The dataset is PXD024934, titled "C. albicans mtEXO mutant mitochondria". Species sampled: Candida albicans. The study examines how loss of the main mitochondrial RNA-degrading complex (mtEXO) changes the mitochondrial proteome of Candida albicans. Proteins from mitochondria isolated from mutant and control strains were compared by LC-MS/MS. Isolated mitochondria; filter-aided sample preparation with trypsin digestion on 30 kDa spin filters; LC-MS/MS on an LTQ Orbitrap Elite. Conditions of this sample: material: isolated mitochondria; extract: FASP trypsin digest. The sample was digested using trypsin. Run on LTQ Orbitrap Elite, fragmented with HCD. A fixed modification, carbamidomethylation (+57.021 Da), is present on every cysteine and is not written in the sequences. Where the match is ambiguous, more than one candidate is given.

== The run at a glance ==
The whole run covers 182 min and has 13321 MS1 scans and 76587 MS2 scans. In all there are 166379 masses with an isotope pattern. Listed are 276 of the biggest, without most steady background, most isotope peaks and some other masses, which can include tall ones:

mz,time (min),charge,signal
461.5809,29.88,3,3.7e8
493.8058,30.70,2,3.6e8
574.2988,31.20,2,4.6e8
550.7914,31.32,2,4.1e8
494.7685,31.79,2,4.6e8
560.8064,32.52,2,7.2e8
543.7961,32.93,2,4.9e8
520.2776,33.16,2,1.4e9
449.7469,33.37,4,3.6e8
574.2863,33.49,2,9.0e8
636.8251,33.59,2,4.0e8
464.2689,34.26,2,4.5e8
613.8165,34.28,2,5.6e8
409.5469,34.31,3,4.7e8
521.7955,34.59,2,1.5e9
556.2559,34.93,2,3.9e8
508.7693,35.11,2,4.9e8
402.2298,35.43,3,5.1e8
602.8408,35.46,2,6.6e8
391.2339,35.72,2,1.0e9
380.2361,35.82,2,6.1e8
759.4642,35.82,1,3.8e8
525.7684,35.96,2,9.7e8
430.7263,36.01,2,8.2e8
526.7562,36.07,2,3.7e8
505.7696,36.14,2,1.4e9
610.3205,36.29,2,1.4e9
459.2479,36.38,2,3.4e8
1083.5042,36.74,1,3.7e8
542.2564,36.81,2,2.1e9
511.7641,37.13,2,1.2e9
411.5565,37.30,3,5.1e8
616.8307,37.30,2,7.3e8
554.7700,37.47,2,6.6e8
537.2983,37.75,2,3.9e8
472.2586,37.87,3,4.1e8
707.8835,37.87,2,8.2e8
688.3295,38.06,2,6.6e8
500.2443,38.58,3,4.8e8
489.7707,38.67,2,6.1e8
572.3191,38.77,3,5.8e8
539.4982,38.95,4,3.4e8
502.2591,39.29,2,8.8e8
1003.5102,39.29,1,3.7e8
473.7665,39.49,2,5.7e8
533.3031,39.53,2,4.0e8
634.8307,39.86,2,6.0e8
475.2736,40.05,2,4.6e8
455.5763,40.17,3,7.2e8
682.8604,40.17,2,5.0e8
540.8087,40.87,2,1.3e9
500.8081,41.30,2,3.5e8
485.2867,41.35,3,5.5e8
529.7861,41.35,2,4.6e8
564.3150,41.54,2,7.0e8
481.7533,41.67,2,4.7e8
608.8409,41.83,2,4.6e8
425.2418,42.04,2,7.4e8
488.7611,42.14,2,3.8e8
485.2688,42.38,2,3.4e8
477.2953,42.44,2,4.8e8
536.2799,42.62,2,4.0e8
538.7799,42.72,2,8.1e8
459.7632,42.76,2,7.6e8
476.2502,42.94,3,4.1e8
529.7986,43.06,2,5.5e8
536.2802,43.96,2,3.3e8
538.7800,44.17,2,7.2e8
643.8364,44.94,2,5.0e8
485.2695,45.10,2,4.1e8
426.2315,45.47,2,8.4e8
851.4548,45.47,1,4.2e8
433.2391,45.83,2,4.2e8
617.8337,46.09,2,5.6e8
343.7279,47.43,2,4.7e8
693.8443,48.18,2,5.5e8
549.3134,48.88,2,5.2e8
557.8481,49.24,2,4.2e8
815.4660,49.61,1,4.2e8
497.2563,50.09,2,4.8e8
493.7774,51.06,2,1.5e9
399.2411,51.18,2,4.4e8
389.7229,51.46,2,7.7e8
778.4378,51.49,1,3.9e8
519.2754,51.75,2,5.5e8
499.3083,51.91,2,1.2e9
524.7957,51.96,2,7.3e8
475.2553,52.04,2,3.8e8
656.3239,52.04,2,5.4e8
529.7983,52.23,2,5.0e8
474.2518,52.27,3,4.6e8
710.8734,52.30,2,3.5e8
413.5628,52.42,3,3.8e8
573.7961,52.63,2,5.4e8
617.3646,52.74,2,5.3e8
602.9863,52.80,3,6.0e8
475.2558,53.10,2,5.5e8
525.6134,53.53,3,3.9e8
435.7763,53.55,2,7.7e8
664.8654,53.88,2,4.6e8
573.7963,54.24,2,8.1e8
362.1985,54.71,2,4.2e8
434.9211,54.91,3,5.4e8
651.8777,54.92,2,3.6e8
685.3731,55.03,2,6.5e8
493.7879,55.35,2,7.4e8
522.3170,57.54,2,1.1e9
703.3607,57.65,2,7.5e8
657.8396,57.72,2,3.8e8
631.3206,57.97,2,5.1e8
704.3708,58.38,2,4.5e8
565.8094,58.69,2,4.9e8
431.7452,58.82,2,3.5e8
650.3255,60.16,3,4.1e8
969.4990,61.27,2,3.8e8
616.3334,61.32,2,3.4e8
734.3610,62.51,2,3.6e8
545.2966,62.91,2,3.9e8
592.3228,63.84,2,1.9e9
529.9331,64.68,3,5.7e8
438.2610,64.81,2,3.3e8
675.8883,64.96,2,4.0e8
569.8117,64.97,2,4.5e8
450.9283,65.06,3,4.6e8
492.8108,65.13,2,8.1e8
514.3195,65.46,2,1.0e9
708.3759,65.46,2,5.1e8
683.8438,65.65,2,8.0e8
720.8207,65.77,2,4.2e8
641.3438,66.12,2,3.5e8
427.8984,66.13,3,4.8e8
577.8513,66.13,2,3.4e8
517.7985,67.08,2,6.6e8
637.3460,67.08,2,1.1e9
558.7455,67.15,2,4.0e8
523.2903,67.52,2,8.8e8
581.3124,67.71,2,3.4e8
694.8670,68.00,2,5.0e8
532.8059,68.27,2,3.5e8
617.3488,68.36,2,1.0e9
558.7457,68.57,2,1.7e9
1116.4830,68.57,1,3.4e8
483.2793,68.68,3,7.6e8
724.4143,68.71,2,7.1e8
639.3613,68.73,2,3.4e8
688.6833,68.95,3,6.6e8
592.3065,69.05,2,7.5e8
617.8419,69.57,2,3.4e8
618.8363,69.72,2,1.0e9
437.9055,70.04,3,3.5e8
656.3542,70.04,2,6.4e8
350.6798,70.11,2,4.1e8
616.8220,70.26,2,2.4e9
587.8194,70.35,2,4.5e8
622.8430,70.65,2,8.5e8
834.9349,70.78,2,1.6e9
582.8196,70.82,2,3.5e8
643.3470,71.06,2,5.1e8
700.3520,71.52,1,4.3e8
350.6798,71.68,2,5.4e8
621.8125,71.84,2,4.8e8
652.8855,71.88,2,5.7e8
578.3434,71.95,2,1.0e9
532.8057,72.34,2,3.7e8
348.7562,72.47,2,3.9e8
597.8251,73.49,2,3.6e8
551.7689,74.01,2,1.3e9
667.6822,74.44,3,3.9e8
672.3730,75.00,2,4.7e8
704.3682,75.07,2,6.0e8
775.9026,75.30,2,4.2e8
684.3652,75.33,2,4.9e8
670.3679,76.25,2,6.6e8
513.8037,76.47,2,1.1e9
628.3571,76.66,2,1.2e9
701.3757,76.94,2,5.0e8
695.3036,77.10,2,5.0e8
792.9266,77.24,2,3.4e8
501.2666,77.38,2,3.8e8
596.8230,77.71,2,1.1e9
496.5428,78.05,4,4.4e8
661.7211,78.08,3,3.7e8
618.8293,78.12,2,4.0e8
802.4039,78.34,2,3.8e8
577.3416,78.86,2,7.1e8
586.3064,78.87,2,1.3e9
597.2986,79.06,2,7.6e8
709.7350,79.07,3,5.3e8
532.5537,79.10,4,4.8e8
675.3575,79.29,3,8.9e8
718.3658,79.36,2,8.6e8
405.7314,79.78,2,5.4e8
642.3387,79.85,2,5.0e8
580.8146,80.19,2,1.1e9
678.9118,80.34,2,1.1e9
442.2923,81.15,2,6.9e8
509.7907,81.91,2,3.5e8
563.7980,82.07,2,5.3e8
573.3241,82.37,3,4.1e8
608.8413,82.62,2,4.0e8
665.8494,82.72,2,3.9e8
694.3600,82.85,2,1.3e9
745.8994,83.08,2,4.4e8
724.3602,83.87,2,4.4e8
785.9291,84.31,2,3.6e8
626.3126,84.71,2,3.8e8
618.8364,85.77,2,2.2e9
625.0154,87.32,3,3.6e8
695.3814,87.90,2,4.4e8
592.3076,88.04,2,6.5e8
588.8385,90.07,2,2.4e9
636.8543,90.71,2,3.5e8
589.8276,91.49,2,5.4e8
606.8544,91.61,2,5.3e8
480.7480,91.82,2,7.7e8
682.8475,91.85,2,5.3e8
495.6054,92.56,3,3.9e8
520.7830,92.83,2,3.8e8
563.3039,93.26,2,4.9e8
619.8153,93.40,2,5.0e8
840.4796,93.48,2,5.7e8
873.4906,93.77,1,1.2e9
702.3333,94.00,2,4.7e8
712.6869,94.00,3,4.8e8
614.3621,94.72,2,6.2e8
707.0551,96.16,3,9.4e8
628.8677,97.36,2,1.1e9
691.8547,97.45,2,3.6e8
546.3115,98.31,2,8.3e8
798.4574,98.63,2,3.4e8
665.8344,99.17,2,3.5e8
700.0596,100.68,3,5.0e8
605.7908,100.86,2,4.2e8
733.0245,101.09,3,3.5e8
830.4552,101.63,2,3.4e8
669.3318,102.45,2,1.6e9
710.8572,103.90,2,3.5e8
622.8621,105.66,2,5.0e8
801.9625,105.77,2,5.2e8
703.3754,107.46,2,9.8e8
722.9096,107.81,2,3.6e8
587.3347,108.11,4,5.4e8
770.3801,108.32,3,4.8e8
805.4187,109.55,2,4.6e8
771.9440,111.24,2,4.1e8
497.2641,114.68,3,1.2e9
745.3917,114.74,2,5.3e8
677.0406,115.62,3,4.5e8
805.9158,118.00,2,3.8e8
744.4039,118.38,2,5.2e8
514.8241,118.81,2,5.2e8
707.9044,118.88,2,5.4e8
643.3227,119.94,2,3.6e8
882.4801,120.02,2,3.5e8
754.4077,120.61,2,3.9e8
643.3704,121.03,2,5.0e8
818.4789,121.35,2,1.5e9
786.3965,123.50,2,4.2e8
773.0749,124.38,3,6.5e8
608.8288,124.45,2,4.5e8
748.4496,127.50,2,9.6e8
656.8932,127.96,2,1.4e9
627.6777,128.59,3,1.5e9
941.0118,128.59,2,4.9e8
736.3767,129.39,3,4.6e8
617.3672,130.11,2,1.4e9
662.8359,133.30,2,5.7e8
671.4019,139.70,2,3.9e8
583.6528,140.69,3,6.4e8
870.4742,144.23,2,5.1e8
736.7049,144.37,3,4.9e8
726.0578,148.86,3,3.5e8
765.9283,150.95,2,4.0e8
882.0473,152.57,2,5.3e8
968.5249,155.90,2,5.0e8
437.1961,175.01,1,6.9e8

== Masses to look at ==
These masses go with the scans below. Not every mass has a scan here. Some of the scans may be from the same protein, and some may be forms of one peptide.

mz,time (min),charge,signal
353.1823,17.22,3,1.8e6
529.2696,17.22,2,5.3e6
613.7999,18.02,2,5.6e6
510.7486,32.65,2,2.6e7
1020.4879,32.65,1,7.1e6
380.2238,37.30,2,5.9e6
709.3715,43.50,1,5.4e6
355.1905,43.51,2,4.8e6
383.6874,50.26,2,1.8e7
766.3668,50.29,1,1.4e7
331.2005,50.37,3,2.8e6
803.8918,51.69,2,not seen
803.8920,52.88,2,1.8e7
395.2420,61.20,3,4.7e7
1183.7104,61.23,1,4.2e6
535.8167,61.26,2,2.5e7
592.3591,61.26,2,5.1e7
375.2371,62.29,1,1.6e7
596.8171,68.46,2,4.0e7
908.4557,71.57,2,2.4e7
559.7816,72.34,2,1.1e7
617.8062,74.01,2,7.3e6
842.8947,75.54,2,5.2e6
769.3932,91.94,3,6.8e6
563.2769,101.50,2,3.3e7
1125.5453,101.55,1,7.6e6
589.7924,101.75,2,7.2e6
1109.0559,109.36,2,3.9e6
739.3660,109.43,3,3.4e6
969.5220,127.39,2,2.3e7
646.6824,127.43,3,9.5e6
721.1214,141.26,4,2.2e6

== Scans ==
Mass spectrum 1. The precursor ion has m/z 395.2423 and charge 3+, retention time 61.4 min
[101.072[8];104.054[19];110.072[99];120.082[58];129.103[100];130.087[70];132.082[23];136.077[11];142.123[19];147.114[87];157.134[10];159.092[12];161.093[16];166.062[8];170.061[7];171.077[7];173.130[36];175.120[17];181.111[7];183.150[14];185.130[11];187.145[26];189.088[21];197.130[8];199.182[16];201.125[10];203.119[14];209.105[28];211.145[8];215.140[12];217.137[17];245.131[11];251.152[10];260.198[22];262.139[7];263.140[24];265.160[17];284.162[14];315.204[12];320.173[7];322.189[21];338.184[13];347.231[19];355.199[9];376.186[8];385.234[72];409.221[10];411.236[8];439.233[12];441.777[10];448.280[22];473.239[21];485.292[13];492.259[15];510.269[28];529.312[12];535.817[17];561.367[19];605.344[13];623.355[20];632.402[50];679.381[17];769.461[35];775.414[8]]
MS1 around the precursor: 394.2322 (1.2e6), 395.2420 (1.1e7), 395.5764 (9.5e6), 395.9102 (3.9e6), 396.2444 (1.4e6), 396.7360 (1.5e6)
Best match: ITSIHAITSLK [confident]
From: Large ribosomal subunit protein uL3m (FOB64_000830, A0A8H6C595)
Peak annotations: 147.11 y1 +K, 260.20 y2 +L, 347.23 y3 +S, 448.28 y4 +T, 561.37 y5 +I, 632.40 y6 +A, 769.46 y7 +H, 385.23 y7^2, 441.78 y8^2 +I, 485.29 y9^2 +S, 535.82 y10^2 +T, 215.14 b2 +IT, 623.36 b6, 129.10 y1-18, 130.09 y1-17, 197.13 b2-18, 284.16 b3-18, 605.34 b6-18, 187.15 a2, 157.13 internal AI-28, 161.09 internal TS-28, 171.08 internal TS-18, 173.13 internal SI-28, 181.11 internal HA-28, 185.13 internal AI, 189.09 internal TS, 201.13 internal SI, 209.11 internal HA, 251.15 internal IH, 320.17 internal SIH-18, 322.19 internal IHA, 338.18 internal SIH, 409.22 internal SIHA, 439.23 internal TSIH, 110.07 imm H

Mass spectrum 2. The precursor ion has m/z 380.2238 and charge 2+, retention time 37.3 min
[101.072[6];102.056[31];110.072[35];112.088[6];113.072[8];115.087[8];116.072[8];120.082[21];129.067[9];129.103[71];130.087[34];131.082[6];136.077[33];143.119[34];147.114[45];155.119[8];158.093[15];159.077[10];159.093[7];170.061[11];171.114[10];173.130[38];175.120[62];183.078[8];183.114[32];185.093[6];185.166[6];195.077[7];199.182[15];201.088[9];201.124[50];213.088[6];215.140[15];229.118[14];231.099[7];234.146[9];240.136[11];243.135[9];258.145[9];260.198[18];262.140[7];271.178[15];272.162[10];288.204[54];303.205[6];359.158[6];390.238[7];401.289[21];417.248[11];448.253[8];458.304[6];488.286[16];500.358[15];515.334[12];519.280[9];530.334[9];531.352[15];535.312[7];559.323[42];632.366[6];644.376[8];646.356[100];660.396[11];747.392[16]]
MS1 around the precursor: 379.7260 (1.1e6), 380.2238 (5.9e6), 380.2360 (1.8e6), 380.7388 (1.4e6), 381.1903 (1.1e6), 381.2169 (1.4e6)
Best match: ISAAELR [probable]
From: Calmodulin (CMD1, P23286)
Peak annotations: 175.12 y1 +R, 288.20 y2 +L, 417.25 y3 +E, 488.29 y4 +A, 559.32 y5 +A, 646.36 y6 +S, 201.12 b2 +IS, 272.16 b3 +A, 158.09 y1-17, 271.18 y2-17, 183.11 b2-18, 173.13 a2, 359.16 internal SAAE, 102.06 imm E, 112.09 imm R-17

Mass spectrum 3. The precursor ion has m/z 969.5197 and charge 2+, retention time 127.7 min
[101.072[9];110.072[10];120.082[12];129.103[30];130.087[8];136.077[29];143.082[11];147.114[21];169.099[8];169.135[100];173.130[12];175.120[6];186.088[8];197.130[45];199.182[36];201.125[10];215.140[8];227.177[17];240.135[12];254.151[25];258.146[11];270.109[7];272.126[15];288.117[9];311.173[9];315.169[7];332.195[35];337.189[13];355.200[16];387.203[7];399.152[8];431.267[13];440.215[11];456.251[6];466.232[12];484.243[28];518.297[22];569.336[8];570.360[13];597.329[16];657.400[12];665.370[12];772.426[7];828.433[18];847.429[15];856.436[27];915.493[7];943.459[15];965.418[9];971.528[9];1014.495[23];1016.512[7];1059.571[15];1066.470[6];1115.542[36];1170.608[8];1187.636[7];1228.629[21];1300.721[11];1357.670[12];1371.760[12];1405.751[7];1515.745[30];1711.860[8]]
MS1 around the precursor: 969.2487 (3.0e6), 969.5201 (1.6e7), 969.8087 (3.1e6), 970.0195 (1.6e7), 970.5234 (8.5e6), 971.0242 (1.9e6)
Best match: LIPVGTELTADYFSVGQK [confident]
From: Large ribosomal subunit protein uL3m (FOB64_000830, A0A8H6C595)
Peak annotations: 147.11 y1 +K, 332.20 y3 +GQ, 431.27 y4 +V, 518.30 y5 +S, 665.37 y6 +F, 828.43 y7 +Y, 943.46 y8 +D, 1014.50 y9 +A, 1115.54 y10 +T, 1228.63 y11 +L, 1357.67 y12 +E, 1515.75 y14 +GT, 1711.86 y16 +PV, 856.44 y16^2, 227.18 b2 +LI, 129.10 y1-18, 130.09 y1-17, 258.15 y2-17, 315.17 y3-17, 847.43 y16-18^2, 199.18 a2, 169.14 internal PV-28, 186.09 internal GQ, 197.13 internal PV, 215.14 internal LT, 254.15 internal PVG, 355.20 internal PVGT, 484.24 internal PVGTE, 597.33 internal PVGTEL, 101.07 imm Q, 120.08 imm F, 136.08 imm Y

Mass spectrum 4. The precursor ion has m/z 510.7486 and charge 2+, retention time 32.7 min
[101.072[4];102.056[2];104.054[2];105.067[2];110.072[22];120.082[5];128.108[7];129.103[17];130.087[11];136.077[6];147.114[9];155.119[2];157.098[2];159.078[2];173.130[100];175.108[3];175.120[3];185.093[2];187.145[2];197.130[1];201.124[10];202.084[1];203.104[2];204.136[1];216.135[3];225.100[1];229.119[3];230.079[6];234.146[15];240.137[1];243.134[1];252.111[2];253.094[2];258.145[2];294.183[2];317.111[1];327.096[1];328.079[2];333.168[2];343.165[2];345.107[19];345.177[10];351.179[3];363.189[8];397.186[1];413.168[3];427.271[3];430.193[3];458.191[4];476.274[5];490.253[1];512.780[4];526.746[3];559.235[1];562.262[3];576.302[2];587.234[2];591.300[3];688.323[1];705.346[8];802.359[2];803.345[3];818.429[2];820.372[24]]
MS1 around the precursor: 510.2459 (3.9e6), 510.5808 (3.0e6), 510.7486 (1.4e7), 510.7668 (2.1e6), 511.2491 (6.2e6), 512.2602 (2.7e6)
Best match: SIDNDIESK [confident]
From: Large ribosomal subunit protein uL3m (FOB64_000830, A0A8H6C595)
Peak annotations: 147.11 y1 +K, 234.15 y2 +S, 363.19 y3 +E, 476.27 y4 +I, 591.30 y5 +D, 705.35 y6 +N, 820.37 y7 +D, 201.12 b2 +SI, 430.19 b4 +DN, 129.10 y1-18, 130.09 y1-17, 216.14 y2-18, 345.18 y3-18, 688.32 y6-17, 802.36 y7-18, 803.35 y7-17, 413.17 b4-17, 173.13 a2, 202.08 internal DN-28, 229.12 internal ID, 230.08 internal DN, 243.13 internal IE, 343.17 internal IDN, 345.11 internal DND, 458.19 internal IDND, 102.06 imm E

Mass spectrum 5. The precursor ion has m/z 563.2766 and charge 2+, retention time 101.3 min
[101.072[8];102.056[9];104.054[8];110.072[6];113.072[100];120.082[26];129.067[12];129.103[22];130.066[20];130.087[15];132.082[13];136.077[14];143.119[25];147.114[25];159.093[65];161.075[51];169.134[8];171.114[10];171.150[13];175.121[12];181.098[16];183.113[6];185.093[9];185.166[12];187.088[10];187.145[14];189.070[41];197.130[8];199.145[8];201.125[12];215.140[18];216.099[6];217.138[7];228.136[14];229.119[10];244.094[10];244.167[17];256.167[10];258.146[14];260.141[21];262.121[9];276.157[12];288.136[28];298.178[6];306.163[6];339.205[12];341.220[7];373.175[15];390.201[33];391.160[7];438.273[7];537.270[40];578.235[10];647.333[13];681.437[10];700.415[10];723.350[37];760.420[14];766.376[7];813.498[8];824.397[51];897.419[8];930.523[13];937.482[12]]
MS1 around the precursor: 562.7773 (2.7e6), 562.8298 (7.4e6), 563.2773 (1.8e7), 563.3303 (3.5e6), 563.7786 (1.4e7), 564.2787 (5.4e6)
Best match: GMITWFNEK [confident]
From: Large ribosomal subunit protein uL3m (FOB64_000830, A0A8H6C595)
Peak annotations: 147.11 y1 +K, 276.16 y2 +E, 390.20 y3 +N, 537.27 y4 +F, 723.35 y5 +W, 824.40 y6 +T, 937.48 y7 +I, 189.07 b2 +GM, 129.10 y1-18, 130.09 y1-17, 258.15 y2-18, 373.18 y3-17, 161.08 a2, 187.15 internal IT-28, 197.13 internal IT-18, 215.14 internal IT, 216.10 internal NE-28, 244.09 internal NE, 260.14 internal TW-28, 262.12 internal FN, 288.14 internal TW, 391.16 internal FNE, 102.06 imm E, 104.05 imm M, 120.08 imm F, 159.09 imm W

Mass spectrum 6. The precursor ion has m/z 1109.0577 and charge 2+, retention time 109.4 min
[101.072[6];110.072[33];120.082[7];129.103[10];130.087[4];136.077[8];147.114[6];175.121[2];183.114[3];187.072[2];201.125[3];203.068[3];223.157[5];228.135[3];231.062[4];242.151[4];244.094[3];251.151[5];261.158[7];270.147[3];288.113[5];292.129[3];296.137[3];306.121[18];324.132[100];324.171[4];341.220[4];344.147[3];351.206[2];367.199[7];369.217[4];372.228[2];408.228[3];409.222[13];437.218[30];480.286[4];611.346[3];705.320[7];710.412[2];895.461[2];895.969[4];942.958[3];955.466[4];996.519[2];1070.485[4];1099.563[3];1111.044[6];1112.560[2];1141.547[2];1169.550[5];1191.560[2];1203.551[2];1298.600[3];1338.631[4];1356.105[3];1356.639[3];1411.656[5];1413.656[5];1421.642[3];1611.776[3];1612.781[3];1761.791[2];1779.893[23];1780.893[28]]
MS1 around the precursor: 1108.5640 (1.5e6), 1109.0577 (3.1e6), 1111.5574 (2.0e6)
Best match: GEHIPATVLEVDSCEVLGYK selected as M+1 [confident]
From: Large ribosomal subunit protein uL3m (FOB64_000830, A0A8H6C595)
Peak annotations: 147.11 y1 +K, 367.20 y3 +GY, 480.29 y4 +L, 955.47 y8, 1070.49 y9 +D, 1169.55 y10 +V, 1298.60 y11 +E, 1779.89 y16, 187.07 b2 +GE, 324.13 b3 +H, 437.22 b4 +I, 129.10 y1-18, 130.09 y1-17, 306.12 b3-18, 296.14 a3, 409.22 a4, 1099.56 precursor-18^2, 183.11 internal TV-18, 201.13 internal TV, 203.07 internal DS, 223.16 internal HI-28, 251.15 internal HI, 270.15 internal PAT, 344.15 internal EVD, 369.22 internal PATV, 611.35 internal PATVLE, 110.07 imm H, 136.08 imm Y, 1780.89 y16 iso1

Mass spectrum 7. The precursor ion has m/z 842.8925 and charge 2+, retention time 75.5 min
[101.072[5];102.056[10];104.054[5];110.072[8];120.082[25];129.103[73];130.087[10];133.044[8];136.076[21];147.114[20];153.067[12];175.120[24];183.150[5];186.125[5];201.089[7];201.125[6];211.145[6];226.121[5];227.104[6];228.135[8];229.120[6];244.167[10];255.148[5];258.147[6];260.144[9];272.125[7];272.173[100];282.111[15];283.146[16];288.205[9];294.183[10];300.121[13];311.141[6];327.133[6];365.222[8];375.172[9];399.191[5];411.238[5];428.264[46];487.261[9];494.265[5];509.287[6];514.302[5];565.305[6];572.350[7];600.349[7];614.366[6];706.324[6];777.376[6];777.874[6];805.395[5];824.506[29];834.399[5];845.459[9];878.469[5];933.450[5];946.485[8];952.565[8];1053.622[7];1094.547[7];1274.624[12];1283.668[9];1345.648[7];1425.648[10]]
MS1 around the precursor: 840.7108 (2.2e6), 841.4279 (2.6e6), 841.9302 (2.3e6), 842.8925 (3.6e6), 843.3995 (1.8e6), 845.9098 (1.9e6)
Best match: MKDTDSEAEIAEAFK [confident]
From: Calmodulin (CMD1, P23286)
Peak annotations: 147.11 y1 +K, 294.18 y2 +F, 365.22 y3 +A, 494.27 y4 +E, 565.31 y5 +A, 878.47 y8 +AEI, 1094.55 y10 +SE, 1425.65 y13 +DTD, 777.38 y14^2 +K, 260.14 b2 +MK, 375.17 b3 +D, 129.10 y1-18, 130.09 y1-17, 102.06 imm E, 104.05 imm M, 120.08 imm F, 777.87 y14^2 iso1

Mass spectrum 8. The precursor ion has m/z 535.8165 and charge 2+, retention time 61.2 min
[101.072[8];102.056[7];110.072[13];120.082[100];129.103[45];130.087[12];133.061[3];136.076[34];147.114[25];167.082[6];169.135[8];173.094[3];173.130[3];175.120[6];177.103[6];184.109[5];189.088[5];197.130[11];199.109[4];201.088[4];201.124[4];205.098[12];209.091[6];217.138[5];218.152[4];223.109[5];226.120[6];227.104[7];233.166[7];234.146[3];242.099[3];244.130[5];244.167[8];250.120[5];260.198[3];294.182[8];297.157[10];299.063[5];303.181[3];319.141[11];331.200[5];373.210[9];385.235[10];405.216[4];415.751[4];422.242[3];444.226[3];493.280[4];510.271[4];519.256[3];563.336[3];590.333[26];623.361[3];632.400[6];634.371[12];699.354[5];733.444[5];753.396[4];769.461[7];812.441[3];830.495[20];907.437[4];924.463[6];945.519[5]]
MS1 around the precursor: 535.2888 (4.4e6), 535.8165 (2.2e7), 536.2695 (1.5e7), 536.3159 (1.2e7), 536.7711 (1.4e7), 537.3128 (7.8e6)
Relative to scan 1, the neutral mass is about 113.09 Da lighter. Recurring here: scan 1's y1, y2, y6, y7 and y7^2. Moved by the same mass: scan 1's b6 to 510.27 (b5 here).
Best match: TSIHAITSLK [probable]
From: Large ribosomal subunit protein uL3m (FOB64_000830, A0A8H6C595)
Peak annotations: 147.11 y1 +K, 260.20 y2 +L, 632.40 y6, 769.46 y7 +H, 385.24 y7^2, 189.09 b2 +TS, 510.27 b5 +IHA, 623.36 b6 +I, 129.10 y1-18, 130.09 y1-17, 110.07 imm H

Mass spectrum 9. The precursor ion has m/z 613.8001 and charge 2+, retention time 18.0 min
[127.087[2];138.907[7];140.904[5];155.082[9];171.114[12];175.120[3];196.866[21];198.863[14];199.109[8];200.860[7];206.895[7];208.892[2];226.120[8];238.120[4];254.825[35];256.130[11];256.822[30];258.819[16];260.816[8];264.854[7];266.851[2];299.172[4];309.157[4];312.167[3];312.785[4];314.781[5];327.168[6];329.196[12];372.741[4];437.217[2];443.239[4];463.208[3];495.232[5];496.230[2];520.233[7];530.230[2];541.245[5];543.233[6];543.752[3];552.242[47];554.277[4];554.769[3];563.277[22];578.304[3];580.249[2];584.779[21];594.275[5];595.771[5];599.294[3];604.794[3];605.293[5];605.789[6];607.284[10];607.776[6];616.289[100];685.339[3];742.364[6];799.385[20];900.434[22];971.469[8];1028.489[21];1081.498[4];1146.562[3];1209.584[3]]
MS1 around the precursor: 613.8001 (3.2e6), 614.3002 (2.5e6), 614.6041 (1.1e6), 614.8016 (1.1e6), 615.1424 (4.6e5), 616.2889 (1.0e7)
Best match: TPGATGGNQNPGR [confident]
From: Large ribosomal subunit protein uL3m (FOB64_000830, A0A8H6C595)
Peak annotations: 175.12 y1 +R, 329.20 y3 +PG, 443.24 y4 +N, 685.34 y6 +NQ, 742.36 y7 +G, 799.39 y8 +G, 900.43 y9 +T, 971.47 y10 +A, 1028.49 y11 +G, 563.28 y12^2 +P, 199.11 b2 +TP, 256.13 b3 +G, 327.17 b4 +A, 312.17 y3-17, 554.28 y5-17, 554.77 y12-17^2, 238.12 b3-18, 309.16 b4-18, 171.11 a2, 299.17 a4, 604.79 precursor-18^2, 605.29 precursor-17^2, 226.12 internal PGA

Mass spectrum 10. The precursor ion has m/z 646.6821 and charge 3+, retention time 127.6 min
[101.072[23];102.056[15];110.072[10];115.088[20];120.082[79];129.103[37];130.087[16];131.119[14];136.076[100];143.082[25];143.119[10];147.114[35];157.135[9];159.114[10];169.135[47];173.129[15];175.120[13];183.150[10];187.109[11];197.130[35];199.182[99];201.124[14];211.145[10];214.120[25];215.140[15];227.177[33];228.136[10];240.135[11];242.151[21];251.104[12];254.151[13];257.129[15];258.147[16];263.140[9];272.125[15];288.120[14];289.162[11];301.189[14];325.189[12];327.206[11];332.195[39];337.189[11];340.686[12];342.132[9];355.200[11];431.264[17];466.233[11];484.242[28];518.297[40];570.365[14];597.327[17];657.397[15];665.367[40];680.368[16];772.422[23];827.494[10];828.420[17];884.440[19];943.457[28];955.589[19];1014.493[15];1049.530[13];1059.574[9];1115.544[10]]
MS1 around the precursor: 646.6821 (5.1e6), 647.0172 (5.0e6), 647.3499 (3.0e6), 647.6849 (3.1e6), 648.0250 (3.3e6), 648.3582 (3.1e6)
Same neutral mass as scan 3, at another charge and at about the same time. The peaks in common include that scan's y1, y3, y4, y5, y6, y8, y9 and y10.
Best match: LIPVGTELTADYFSVGQK [confident]
From: Large ribosomal subunit protein uL3m (FOB64_000830, A0A8H6C595)
Peak annotations: 147.11 y1 +K, 332.20 y3 +GQ, 431.26 y4 +V, 518.30 y5 +S, 665.37 y6 +F, 943.46 y8 +DY, 1014.49 y9 +A, 1115.54 y10 +T, 227.18 b2 +LI, 129.10 y1-18, 130.09 y1-17, 258.15 y2-17, 199.18 a2, 159.11 internal SV-28, 169.14 internal PV-28, 183.15 internal IP-28, 187.11 internal SV, 197.13 internal PV, 211.15 internal IP, 215.14 internal LT, 254.15 internal PVG, 288.12 internal GTE, 355.20 internal PVGT, 484.24 internal PVGTE, 597.33 internal PVGTEL, 101.07 imm Q, 102.06 imm E, 120.08 imm F, 136.08 imm Y

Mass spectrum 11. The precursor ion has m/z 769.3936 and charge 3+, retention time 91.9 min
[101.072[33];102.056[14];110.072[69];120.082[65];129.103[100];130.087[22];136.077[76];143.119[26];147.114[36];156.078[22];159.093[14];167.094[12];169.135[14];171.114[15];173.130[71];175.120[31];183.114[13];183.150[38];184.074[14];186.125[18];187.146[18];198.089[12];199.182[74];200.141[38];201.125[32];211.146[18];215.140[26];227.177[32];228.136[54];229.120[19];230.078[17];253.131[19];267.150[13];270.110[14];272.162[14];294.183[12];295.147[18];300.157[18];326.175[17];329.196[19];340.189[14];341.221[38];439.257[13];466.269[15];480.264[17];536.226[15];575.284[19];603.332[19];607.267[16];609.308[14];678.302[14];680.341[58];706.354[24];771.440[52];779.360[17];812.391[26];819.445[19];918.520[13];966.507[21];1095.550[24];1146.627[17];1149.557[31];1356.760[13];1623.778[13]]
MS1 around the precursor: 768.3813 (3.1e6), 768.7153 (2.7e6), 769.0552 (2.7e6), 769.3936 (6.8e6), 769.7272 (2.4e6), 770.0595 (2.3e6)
Best match: IININNPDSTQESYLHATFK selected as M+1 [confident]
From: MAP kinase kinase kinase (SSK2, A0A1D8PM87)
Peak annotations: 147.11 y1 +K, 294.18 y2 +F, 466.27 y4 +AT, 603.33 y5 +H, 966.51 y8 +SYL, 1095.55 y9 +E, 706.35 y12^2 +STQ, 1623.78 y14 +PD, 812.39 y14^2, 227.18 b2 +II, 341.22 b3 +N, 129.10 y1-18, 130.09 y1-17, 199.18 a2, 101.07 imm Q, 102.06 imm E, 110.07 imm H, 120.08 imm F, 136.08 imm Y

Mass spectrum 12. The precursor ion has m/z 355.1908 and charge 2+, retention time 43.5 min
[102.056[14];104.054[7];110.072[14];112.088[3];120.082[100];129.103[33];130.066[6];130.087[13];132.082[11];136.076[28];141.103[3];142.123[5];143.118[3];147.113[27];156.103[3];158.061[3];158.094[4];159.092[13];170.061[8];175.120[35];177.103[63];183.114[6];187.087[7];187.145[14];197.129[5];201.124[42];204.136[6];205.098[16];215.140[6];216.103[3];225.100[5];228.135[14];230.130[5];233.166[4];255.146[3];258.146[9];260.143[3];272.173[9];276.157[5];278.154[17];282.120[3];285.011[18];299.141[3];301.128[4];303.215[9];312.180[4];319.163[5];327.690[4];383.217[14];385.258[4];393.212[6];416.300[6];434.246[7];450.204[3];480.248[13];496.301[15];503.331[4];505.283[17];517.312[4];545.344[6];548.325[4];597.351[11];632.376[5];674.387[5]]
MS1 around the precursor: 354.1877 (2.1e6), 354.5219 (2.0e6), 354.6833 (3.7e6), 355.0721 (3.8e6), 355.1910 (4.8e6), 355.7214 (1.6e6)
Best match: GFAGVMK [probable]
From: Large ribosomal subunit protein uL3m (FOB64_000830, A0A8H6C595)
Peak annotations: 147.11 y1 +K, 278.15 y2 +M, 434.25 y4 +GV, 505.28 y5 +A, 205.10 b2 +GF, 129.10 y1-18, 130.09 y1-17, 260.14 y2-18, 187.09 b2-18, 177.10 a2, 228.14 internal AGV, 104.05 imm M, 120.08 imm F

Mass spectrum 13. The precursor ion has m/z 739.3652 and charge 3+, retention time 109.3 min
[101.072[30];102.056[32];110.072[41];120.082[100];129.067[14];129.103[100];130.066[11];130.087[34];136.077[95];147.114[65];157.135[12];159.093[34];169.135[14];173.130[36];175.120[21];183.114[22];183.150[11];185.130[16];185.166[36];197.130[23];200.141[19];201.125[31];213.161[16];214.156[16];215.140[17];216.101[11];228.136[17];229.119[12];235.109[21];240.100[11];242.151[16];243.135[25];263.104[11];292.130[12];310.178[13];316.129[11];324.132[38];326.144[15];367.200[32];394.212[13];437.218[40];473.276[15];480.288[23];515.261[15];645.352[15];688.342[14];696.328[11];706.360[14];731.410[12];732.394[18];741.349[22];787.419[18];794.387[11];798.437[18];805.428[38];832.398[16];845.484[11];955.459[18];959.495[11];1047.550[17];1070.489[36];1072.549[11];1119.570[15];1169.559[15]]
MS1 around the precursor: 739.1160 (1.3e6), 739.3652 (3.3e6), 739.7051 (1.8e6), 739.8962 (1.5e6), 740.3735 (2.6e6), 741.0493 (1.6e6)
Best match: GEHIPATVLEVDSCEVLGYK [probable]
From: Large ribosomal subunit protein uL3m (FOB64_000830, A0A8H6C595)
Peak annotations: 147.11 y1 +K, 310.18 y2 +Y, 367.20 y3 +G, 480.29 y4 +L, 955.46 y8, 1070.49 y9 +D, 1169.56 y10 +V, 324.13 b3 +GEH, 437.22 b4 +I, 706.36 b7 +PAT, 805.43 b8 +V, 1047.55 b10 +LE, 129.10 y1-18, 130.09 y1-17, 688.34 b7-18, 787.42 b8-18, 394.21 b8-18^2, 102.06 imm E, 110.07 imm H, 136.08 imm Y

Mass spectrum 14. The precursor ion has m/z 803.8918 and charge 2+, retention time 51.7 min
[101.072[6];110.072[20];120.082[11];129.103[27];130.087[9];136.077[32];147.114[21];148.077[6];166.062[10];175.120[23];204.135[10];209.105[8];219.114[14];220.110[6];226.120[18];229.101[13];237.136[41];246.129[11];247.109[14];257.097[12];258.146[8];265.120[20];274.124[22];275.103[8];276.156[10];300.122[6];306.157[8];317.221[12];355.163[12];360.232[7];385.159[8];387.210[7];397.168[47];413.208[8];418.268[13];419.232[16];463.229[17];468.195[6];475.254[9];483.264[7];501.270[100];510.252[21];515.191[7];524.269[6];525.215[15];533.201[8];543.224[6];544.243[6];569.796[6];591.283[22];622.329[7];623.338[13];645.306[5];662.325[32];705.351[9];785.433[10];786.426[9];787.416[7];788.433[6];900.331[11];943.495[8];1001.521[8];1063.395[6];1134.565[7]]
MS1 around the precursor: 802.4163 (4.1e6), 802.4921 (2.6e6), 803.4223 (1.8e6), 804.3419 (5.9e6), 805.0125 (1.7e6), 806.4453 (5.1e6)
Best match: EYGNSINNTIPQEK [probable]
From: Large ribosomal subunit protein uL3m (FOB64_000830, A0A8H6C595)
Peak annotations: 147.11 y1 +K, 276.16 y2 +E, 501.27 y4 +PQ, 943.50 y8, 129.10 y1-18, 130.09 y1-17, 258.15 y2-18, 483.26 y4-18, 275.10 b2-18, 533.20 b5-18, 265.12 a2, 355.16 internal PQE, 101.07 imm Q, 136.08 imm Y

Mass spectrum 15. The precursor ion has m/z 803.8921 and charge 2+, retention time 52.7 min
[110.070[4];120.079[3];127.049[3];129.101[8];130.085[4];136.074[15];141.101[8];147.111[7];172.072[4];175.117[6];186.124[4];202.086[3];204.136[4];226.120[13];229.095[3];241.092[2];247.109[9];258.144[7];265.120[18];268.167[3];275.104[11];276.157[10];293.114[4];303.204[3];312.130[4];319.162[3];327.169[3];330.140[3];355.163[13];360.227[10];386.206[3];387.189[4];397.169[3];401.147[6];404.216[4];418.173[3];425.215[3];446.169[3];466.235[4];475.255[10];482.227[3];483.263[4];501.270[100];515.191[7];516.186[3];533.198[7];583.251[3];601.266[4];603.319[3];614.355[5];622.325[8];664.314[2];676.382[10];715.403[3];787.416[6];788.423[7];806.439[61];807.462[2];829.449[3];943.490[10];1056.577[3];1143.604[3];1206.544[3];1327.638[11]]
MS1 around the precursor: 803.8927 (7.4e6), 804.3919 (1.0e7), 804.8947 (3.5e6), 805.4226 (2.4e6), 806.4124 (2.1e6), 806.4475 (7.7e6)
Same precursor as scan 14. Shared peaks include that scan's y1, y2, y4 and y8.
Best match: EYGNSINNTIPQEK [confident]
From: Large ribosomal subunit protein uL3m (FOB64_000830, A0A8H6C595)
Peak annotations: 147.11 y1 +K, 276.16 y2 +E, 404.22 y3 +Q, 501.27 y4 +P, 614.36 y5 +I, 715.40 y6 +T, 829.45 y7 +N, 943.49 y8 +N, 1056.58 y9 +I, 1143.60 y10 +S, 293.11 b2 +EY, 130.09 y1-17, 258.14 y2-18, 386.21 y3-18, 387.19 y3-17, 483.26 y4-18, 275.10 b2-18, 446.17 b4-18, 533.20 b5-18, 265.12 a2, 172.07 internal GN, 202.09 internal NS, 226.12 internal PQ, 229.10 internal NN, 355.16 internal PQE, 136.07 imm Y

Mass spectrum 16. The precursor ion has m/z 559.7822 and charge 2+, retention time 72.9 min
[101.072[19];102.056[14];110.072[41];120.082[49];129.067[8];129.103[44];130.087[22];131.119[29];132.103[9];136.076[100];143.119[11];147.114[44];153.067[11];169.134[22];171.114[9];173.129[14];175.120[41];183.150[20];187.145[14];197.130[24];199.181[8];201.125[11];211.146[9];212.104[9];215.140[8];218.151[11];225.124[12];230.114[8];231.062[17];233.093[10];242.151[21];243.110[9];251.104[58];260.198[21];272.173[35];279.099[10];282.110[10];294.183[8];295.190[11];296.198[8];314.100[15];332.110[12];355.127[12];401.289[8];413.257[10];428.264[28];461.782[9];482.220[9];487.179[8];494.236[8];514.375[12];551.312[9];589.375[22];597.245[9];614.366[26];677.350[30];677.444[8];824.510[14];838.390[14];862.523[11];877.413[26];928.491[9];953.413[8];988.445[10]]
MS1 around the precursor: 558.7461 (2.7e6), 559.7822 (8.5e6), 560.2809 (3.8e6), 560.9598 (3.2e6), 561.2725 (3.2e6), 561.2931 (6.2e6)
Best match: no peptide assigned

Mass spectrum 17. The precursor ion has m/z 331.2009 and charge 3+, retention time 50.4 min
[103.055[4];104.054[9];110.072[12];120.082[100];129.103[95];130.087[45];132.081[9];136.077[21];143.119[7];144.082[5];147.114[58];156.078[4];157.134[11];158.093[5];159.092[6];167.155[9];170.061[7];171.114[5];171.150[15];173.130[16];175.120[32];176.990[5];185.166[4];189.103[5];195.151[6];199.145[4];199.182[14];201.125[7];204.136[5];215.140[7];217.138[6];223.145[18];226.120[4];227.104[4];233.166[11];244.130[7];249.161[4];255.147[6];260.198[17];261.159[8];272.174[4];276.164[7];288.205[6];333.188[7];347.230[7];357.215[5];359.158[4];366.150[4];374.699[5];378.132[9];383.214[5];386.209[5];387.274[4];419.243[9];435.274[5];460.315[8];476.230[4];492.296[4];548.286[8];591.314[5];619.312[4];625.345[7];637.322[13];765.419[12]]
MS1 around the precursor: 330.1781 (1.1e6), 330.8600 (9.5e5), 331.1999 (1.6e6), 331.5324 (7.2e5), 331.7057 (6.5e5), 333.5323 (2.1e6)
Best match: IIKDDFIK [confident]
From: 17-beta-hydroxysteroid dehydrogenase-like protein (CAALFM_C114060WA, A0A1D8PFV8)
Peak annotations: 147.11 y1 +K, 260.20 y2 +I, 204.14 y3^2 +F, 637.32 y5 +DD, 765.42 y6 +K, 383.21 y6^2, 129.10 y1-18, 130.09 y1-17, 619.31 y5-18, 374.70 y6-17^2, 199.18 a2, 357.22 internal IKD, 359.16 internal KDD, 378.13 internal DDF, 120.08 imm F

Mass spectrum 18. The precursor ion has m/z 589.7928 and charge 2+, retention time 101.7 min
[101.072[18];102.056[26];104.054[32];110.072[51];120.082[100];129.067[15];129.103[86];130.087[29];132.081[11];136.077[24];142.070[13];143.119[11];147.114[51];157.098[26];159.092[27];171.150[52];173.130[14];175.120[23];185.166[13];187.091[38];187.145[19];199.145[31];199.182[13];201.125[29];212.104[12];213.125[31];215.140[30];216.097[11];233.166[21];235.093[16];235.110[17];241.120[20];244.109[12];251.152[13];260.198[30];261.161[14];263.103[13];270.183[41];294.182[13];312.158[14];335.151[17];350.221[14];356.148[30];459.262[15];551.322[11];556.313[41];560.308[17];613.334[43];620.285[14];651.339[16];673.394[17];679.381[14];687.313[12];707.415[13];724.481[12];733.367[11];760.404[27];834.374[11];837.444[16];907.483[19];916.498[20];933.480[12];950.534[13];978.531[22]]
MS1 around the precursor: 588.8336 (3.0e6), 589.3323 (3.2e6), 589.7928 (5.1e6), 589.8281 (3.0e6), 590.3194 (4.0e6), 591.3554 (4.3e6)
Best match: MMGWIANDLK [confident]
From: 17-beta-hydroxysteroid dehydrogenase-like protein (CAALFM_C114060WA, A0A1D8PFV8)
Peak annotations: 147.11 y1 +K, 260.20 y2 +L, 560.31 y5 +AND, 673.39 y6 +I, 916.50 y8 +GW, 129.10 y1-18, 130.09 y1-17, 235.09 a2, 104.05 imm M, 159.09 imm W

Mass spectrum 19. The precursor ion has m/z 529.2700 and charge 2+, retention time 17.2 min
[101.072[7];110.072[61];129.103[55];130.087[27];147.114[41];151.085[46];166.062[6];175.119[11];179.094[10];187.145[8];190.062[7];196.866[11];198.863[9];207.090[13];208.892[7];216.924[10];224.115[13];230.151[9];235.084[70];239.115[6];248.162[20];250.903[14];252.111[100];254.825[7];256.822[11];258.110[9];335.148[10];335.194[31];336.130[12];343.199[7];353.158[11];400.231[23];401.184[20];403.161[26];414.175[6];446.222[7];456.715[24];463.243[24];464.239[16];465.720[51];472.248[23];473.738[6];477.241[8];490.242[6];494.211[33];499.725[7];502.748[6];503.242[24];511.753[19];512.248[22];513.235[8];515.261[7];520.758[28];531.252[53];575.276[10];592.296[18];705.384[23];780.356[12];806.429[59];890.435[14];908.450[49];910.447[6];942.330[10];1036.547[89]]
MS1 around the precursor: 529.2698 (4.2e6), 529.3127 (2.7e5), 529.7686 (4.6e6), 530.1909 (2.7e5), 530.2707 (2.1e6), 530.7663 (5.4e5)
Best match: NHTIQESTK [confident]
From: Large ribosomal subunit protein uL3m (FOB64_000830, A0A8H6C595)
Peak annotations: 147.11 y1 +K, 248.16 y2 +T, 335.19 y3 +S, 464.24 y4 +E, 592.30 y5 +Q, 705.38 y6 +I, 806.43 y7 +T, 472.25 y8^2 +H, 252.11 b2 +NH, 353.16 b3 +T, 129.10 y1-18, 130.09 y1-17, 230.15 y2-18, 446.22 y4-18, 575.28 y5-17, 463.24 y8-18^2, 235.08 b2-17, 335.15 b3-18, 336.13 b3-17, 224.12 a2, 520.76 precursor-17^2, 239.12 internal HT, 258.11 internal QE, 343.20 internal TIQ, 101.07 imm Q, 110.07 imm H

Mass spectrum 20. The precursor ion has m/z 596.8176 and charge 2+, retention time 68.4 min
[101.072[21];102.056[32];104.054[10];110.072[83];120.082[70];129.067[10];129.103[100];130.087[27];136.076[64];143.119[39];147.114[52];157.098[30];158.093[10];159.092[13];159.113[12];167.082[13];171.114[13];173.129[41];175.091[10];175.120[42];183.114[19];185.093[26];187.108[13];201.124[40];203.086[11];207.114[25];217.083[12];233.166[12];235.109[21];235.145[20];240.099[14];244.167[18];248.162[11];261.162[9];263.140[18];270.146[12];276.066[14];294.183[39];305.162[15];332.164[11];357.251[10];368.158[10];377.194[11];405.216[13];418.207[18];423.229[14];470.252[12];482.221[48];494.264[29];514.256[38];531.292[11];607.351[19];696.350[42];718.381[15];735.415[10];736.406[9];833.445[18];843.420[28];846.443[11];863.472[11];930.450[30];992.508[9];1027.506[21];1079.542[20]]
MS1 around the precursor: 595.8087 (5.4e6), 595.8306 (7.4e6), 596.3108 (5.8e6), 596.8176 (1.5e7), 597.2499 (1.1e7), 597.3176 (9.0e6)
Best match: LSEQQIAEFK [confident]
From: Calmodulin (CMD1, P23286)
Peak annotations: 147.11 y1 +K, 294.18 y2 +F, 423.23 y3 +E, 494.26 y4 +A, 607.35 y5 +I, 735.42 y6 +Q, 863.47 y7 +Q, 992.51 y8 +E, 1079.54 y9 +S, 201.12 b2 +LS, 129.10 y1-18, 130.09 y1-17, 405.22 y3-18, 718.38 y6-17, 846.44 y7-17, 183.11 b2-18, 173.13 a2, 101.07 imm Q, 102.06 imm E, 120.08 imm F

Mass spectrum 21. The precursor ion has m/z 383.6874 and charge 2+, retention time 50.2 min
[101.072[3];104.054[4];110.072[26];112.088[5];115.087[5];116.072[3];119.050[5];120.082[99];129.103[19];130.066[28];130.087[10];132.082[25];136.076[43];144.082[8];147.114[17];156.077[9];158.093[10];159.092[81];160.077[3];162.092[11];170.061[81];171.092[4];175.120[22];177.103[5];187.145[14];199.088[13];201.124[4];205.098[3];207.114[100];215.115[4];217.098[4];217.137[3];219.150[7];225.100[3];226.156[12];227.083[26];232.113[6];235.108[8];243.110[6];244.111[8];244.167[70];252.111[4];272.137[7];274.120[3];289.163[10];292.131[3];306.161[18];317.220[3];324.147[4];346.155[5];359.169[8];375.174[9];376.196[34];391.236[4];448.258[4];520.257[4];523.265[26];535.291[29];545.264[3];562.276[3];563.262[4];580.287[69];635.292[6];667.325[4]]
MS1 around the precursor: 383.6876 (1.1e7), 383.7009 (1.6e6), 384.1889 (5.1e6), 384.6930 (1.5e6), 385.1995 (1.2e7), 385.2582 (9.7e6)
Best match: WGFSGGR [confident]
From: Large ribosomal subunit protein uL3m (FOB64_000830, A0A8H6C595)
Peak annotations: 175.12 y1 +R, 289.16 y3 +GG, 376.20 y4 +S, 523.27 y5 +F, 580.29 y6 +G, 244.11 b2 +WG, 158.09 y1-17, 215.12 y2-17, 272.14 y3-17, 359.17 y4-17, 562.28 y6-18, 563.26 y6-17, 375.17 precursor-17^2, 274.12 internal GFS-18, 292.13 internal GFS, 112.09 imm R-17, 120.08 imm F, 159.09 imm W

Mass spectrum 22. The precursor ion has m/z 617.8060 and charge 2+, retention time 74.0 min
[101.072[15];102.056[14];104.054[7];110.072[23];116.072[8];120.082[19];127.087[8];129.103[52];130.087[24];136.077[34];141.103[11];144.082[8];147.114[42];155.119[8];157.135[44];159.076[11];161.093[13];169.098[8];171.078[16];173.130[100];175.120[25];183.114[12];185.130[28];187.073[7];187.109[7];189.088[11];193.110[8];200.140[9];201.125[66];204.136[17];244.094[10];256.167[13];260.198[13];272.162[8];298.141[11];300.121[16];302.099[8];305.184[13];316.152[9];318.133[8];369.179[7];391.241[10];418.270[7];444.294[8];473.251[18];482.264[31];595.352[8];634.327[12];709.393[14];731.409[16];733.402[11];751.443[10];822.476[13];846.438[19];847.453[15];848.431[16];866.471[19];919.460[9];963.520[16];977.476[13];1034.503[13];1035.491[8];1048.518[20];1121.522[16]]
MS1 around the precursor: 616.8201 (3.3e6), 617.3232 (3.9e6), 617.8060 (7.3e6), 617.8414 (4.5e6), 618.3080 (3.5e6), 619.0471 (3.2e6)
Best match: LSDADVDQMIK [confident]
From: Calmodulin (CMD1, P23286)
Peak annotations: 147.11 y1 +K, 260.20 y2 +I, 391.24 y3 +M, 634.33 y5 +DQ, 733.40 y6 +V, 848.43 y7 +D, 919.46 y8 +A, 1121.52 y10 +SD, 201.13 b2 +LS, 316.15 b3 +D, 129.10 y1-18, 130.09 y1-17, 183.11 b2-18, 298.14 b3-18, 369.18 b4-18, 173.13 a2, 302.10 internal DAD, 101.07 imm Q, 104.05 imm M

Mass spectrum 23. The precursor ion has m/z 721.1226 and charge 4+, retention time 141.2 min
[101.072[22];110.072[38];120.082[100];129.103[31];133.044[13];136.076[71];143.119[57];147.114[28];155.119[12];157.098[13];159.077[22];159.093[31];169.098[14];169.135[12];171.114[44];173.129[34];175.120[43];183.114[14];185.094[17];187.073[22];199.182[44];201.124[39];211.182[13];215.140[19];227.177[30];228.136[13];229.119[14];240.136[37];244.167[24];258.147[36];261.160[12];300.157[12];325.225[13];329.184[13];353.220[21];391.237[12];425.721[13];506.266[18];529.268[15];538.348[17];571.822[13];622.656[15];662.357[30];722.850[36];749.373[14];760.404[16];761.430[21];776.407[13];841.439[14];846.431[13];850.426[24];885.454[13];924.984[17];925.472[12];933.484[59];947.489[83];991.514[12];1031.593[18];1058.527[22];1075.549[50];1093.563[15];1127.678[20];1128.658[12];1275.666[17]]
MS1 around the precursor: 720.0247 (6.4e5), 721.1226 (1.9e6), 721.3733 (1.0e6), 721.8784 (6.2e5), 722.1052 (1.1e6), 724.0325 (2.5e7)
Best match: ILTGSCVGLDPSTDNSHFTDLLHLIR [possible]
From: MAP kinase kinase kinase (SSK2, A0A1D8PM87), if the peptide is right
Peak annotations: 175.12 y1 +R, 538.35 y4 +HLI, 841.44 y14^2, 933.48 y16^2 +PS, 622.66 y16^3, 227.18 b2 +IL, 199.18 a2, 110.07 imm H, 120.08 imm F, 133.04 imm C(cam)

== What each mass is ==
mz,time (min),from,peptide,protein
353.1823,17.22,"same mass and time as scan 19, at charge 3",NHTIQESTK,Large ribosomal subunit protein uL3m (A0A8H6C595)
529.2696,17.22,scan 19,NHTIQESTK,Large ribosomal subunit protein uL3m (A0A8H6C595)
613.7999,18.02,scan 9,TPGATGGNQNPGR,Large ribosomal subunit protein uL3m (A0A8H6C595)
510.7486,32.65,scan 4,SIDNDIESK,Large ribosomal subunit protein uL3m (A0A8H6C595)
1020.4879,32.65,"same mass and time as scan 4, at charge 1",SIDNDIESK,Large ribosomal subunit protein uL3m (A0A8H6C595)
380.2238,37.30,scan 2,ISAAELR,CMD1
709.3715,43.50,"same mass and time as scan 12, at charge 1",GFAGVMK,Large ribosomal subunit protein uL3m (A0A8H6C595)
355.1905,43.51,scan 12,GFAGVMK,Large ribosomal subunit protein uL3m (A0A8H6C595)
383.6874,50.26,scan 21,WGFSGGR,Large ribosomal subunit protein uL3m (A0A8H6C595)
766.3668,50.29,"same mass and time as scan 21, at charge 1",WGFSGGR,Large ribosomal subunit protein uL3m (A0A8H6C595)
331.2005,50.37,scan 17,IIKDDFIK,17-beta-hydroxysteroid dehydrogenase-like protein (A0A1D8PFV8)
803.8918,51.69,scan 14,EYGNSINNTIPQEK,Large ribosomal subunit protein uL3m (A0A8H6C595)
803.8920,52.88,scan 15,EYGNSINNTIPQEK,Large ribosomal subunit protein uL3m (A0A8H6C595)
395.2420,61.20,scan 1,ITSIHAITSLK,Large ribosomal subunit protein uL3m (A0A8H6C595)
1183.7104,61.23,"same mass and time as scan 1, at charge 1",ITSIHAITSLK,Large ribosomal subunit protein uL3m (A0A8H6C595)
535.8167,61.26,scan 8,TSIHAITSLK,Large ribosomal subunit protein uL3m (A0A8H6C595)
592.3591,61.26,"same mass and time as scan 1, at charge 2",ITSIHAITSLK,Large ribosomal subunit protein uL3m (A0A8H6C595)
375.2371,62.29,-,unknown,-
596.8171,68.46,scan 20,LSEQQIAEFK,CMD1
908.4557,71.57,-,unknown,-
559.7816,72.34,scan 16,unknown,-
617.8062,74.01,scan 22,LSDADVDQMIK,CMD1
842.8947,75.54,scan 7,MKDTDSEAEIAEAFK,CMD1
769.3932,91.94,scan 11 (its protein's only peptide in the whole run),IININNPDSTQESYLHATFK selected as M+1,SSK2 (rests on one peptide)
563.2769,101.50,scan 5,GMITWFNEK,Large ribosomal subunit protein uL3m (A0A8H6C595)
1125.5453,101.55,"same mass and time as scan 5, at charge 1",GMITWFNEK,Large ribosomal subunit protein uL3m (A0A8H6C595)
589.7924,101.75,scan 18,MMGWIANDLK,17-beta-hydroxysteroid dehydrogenase-like protein (A0A1D8PFV8)
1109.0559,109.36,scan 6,GEHIPATVLEVDSCEVLGYK selected as M+1,Large ribosomal subunit protein uL3m (A0A8H6C595)
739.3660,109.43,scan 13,GEHIPATVLEVDSCEVLGYK,Large ribosomal subunit protein uL3m (A0A8H6C595)
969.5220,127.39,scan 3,LIPVGTELTADYFSVGQK,Large ribosomal subunit protein uL3m (A0A8H6C595)
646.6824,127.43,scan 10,LIPVGTELTADYFSVGQK,Large ribosomal subunit protein uL3m (A0A8H6C595)
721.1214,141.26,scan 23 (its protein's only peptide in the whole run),ILTGSCVGLDPSTDNSHFTDLLHLIR (uncertain),"SSK2, if the peptide is right (rests on one peptide)"

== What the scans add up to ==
- Scans 1, 3, 4, 5, 6, 8, 9, 10, 12, 13, 14, 15, 19 and 21: 11 peptides of Large ribosomal subunit protein uL3m (FOB64_000830, A0A8H6C595). These scans cover residues 219-229, 236-244, 260-288, 336-362, 373-379, 381-387, 398-410 and 465-478 of its 480 residues.
- Scans 2, 7, 20 and 22: 4 peptides of Calmodulin (CMD1, P23286). These scans cover residues 5-14, 77-91, 101-107 and 117-127 of its 149 residues.
- Scans 17 and 18: 2 peptides of 17-beta-hydroxysteroid dehydrogenase-like protein (CAALFM_C114060WA, A0A1D8PFV8). These scans cover residues 146-153 and 201-210 of its 502 residues.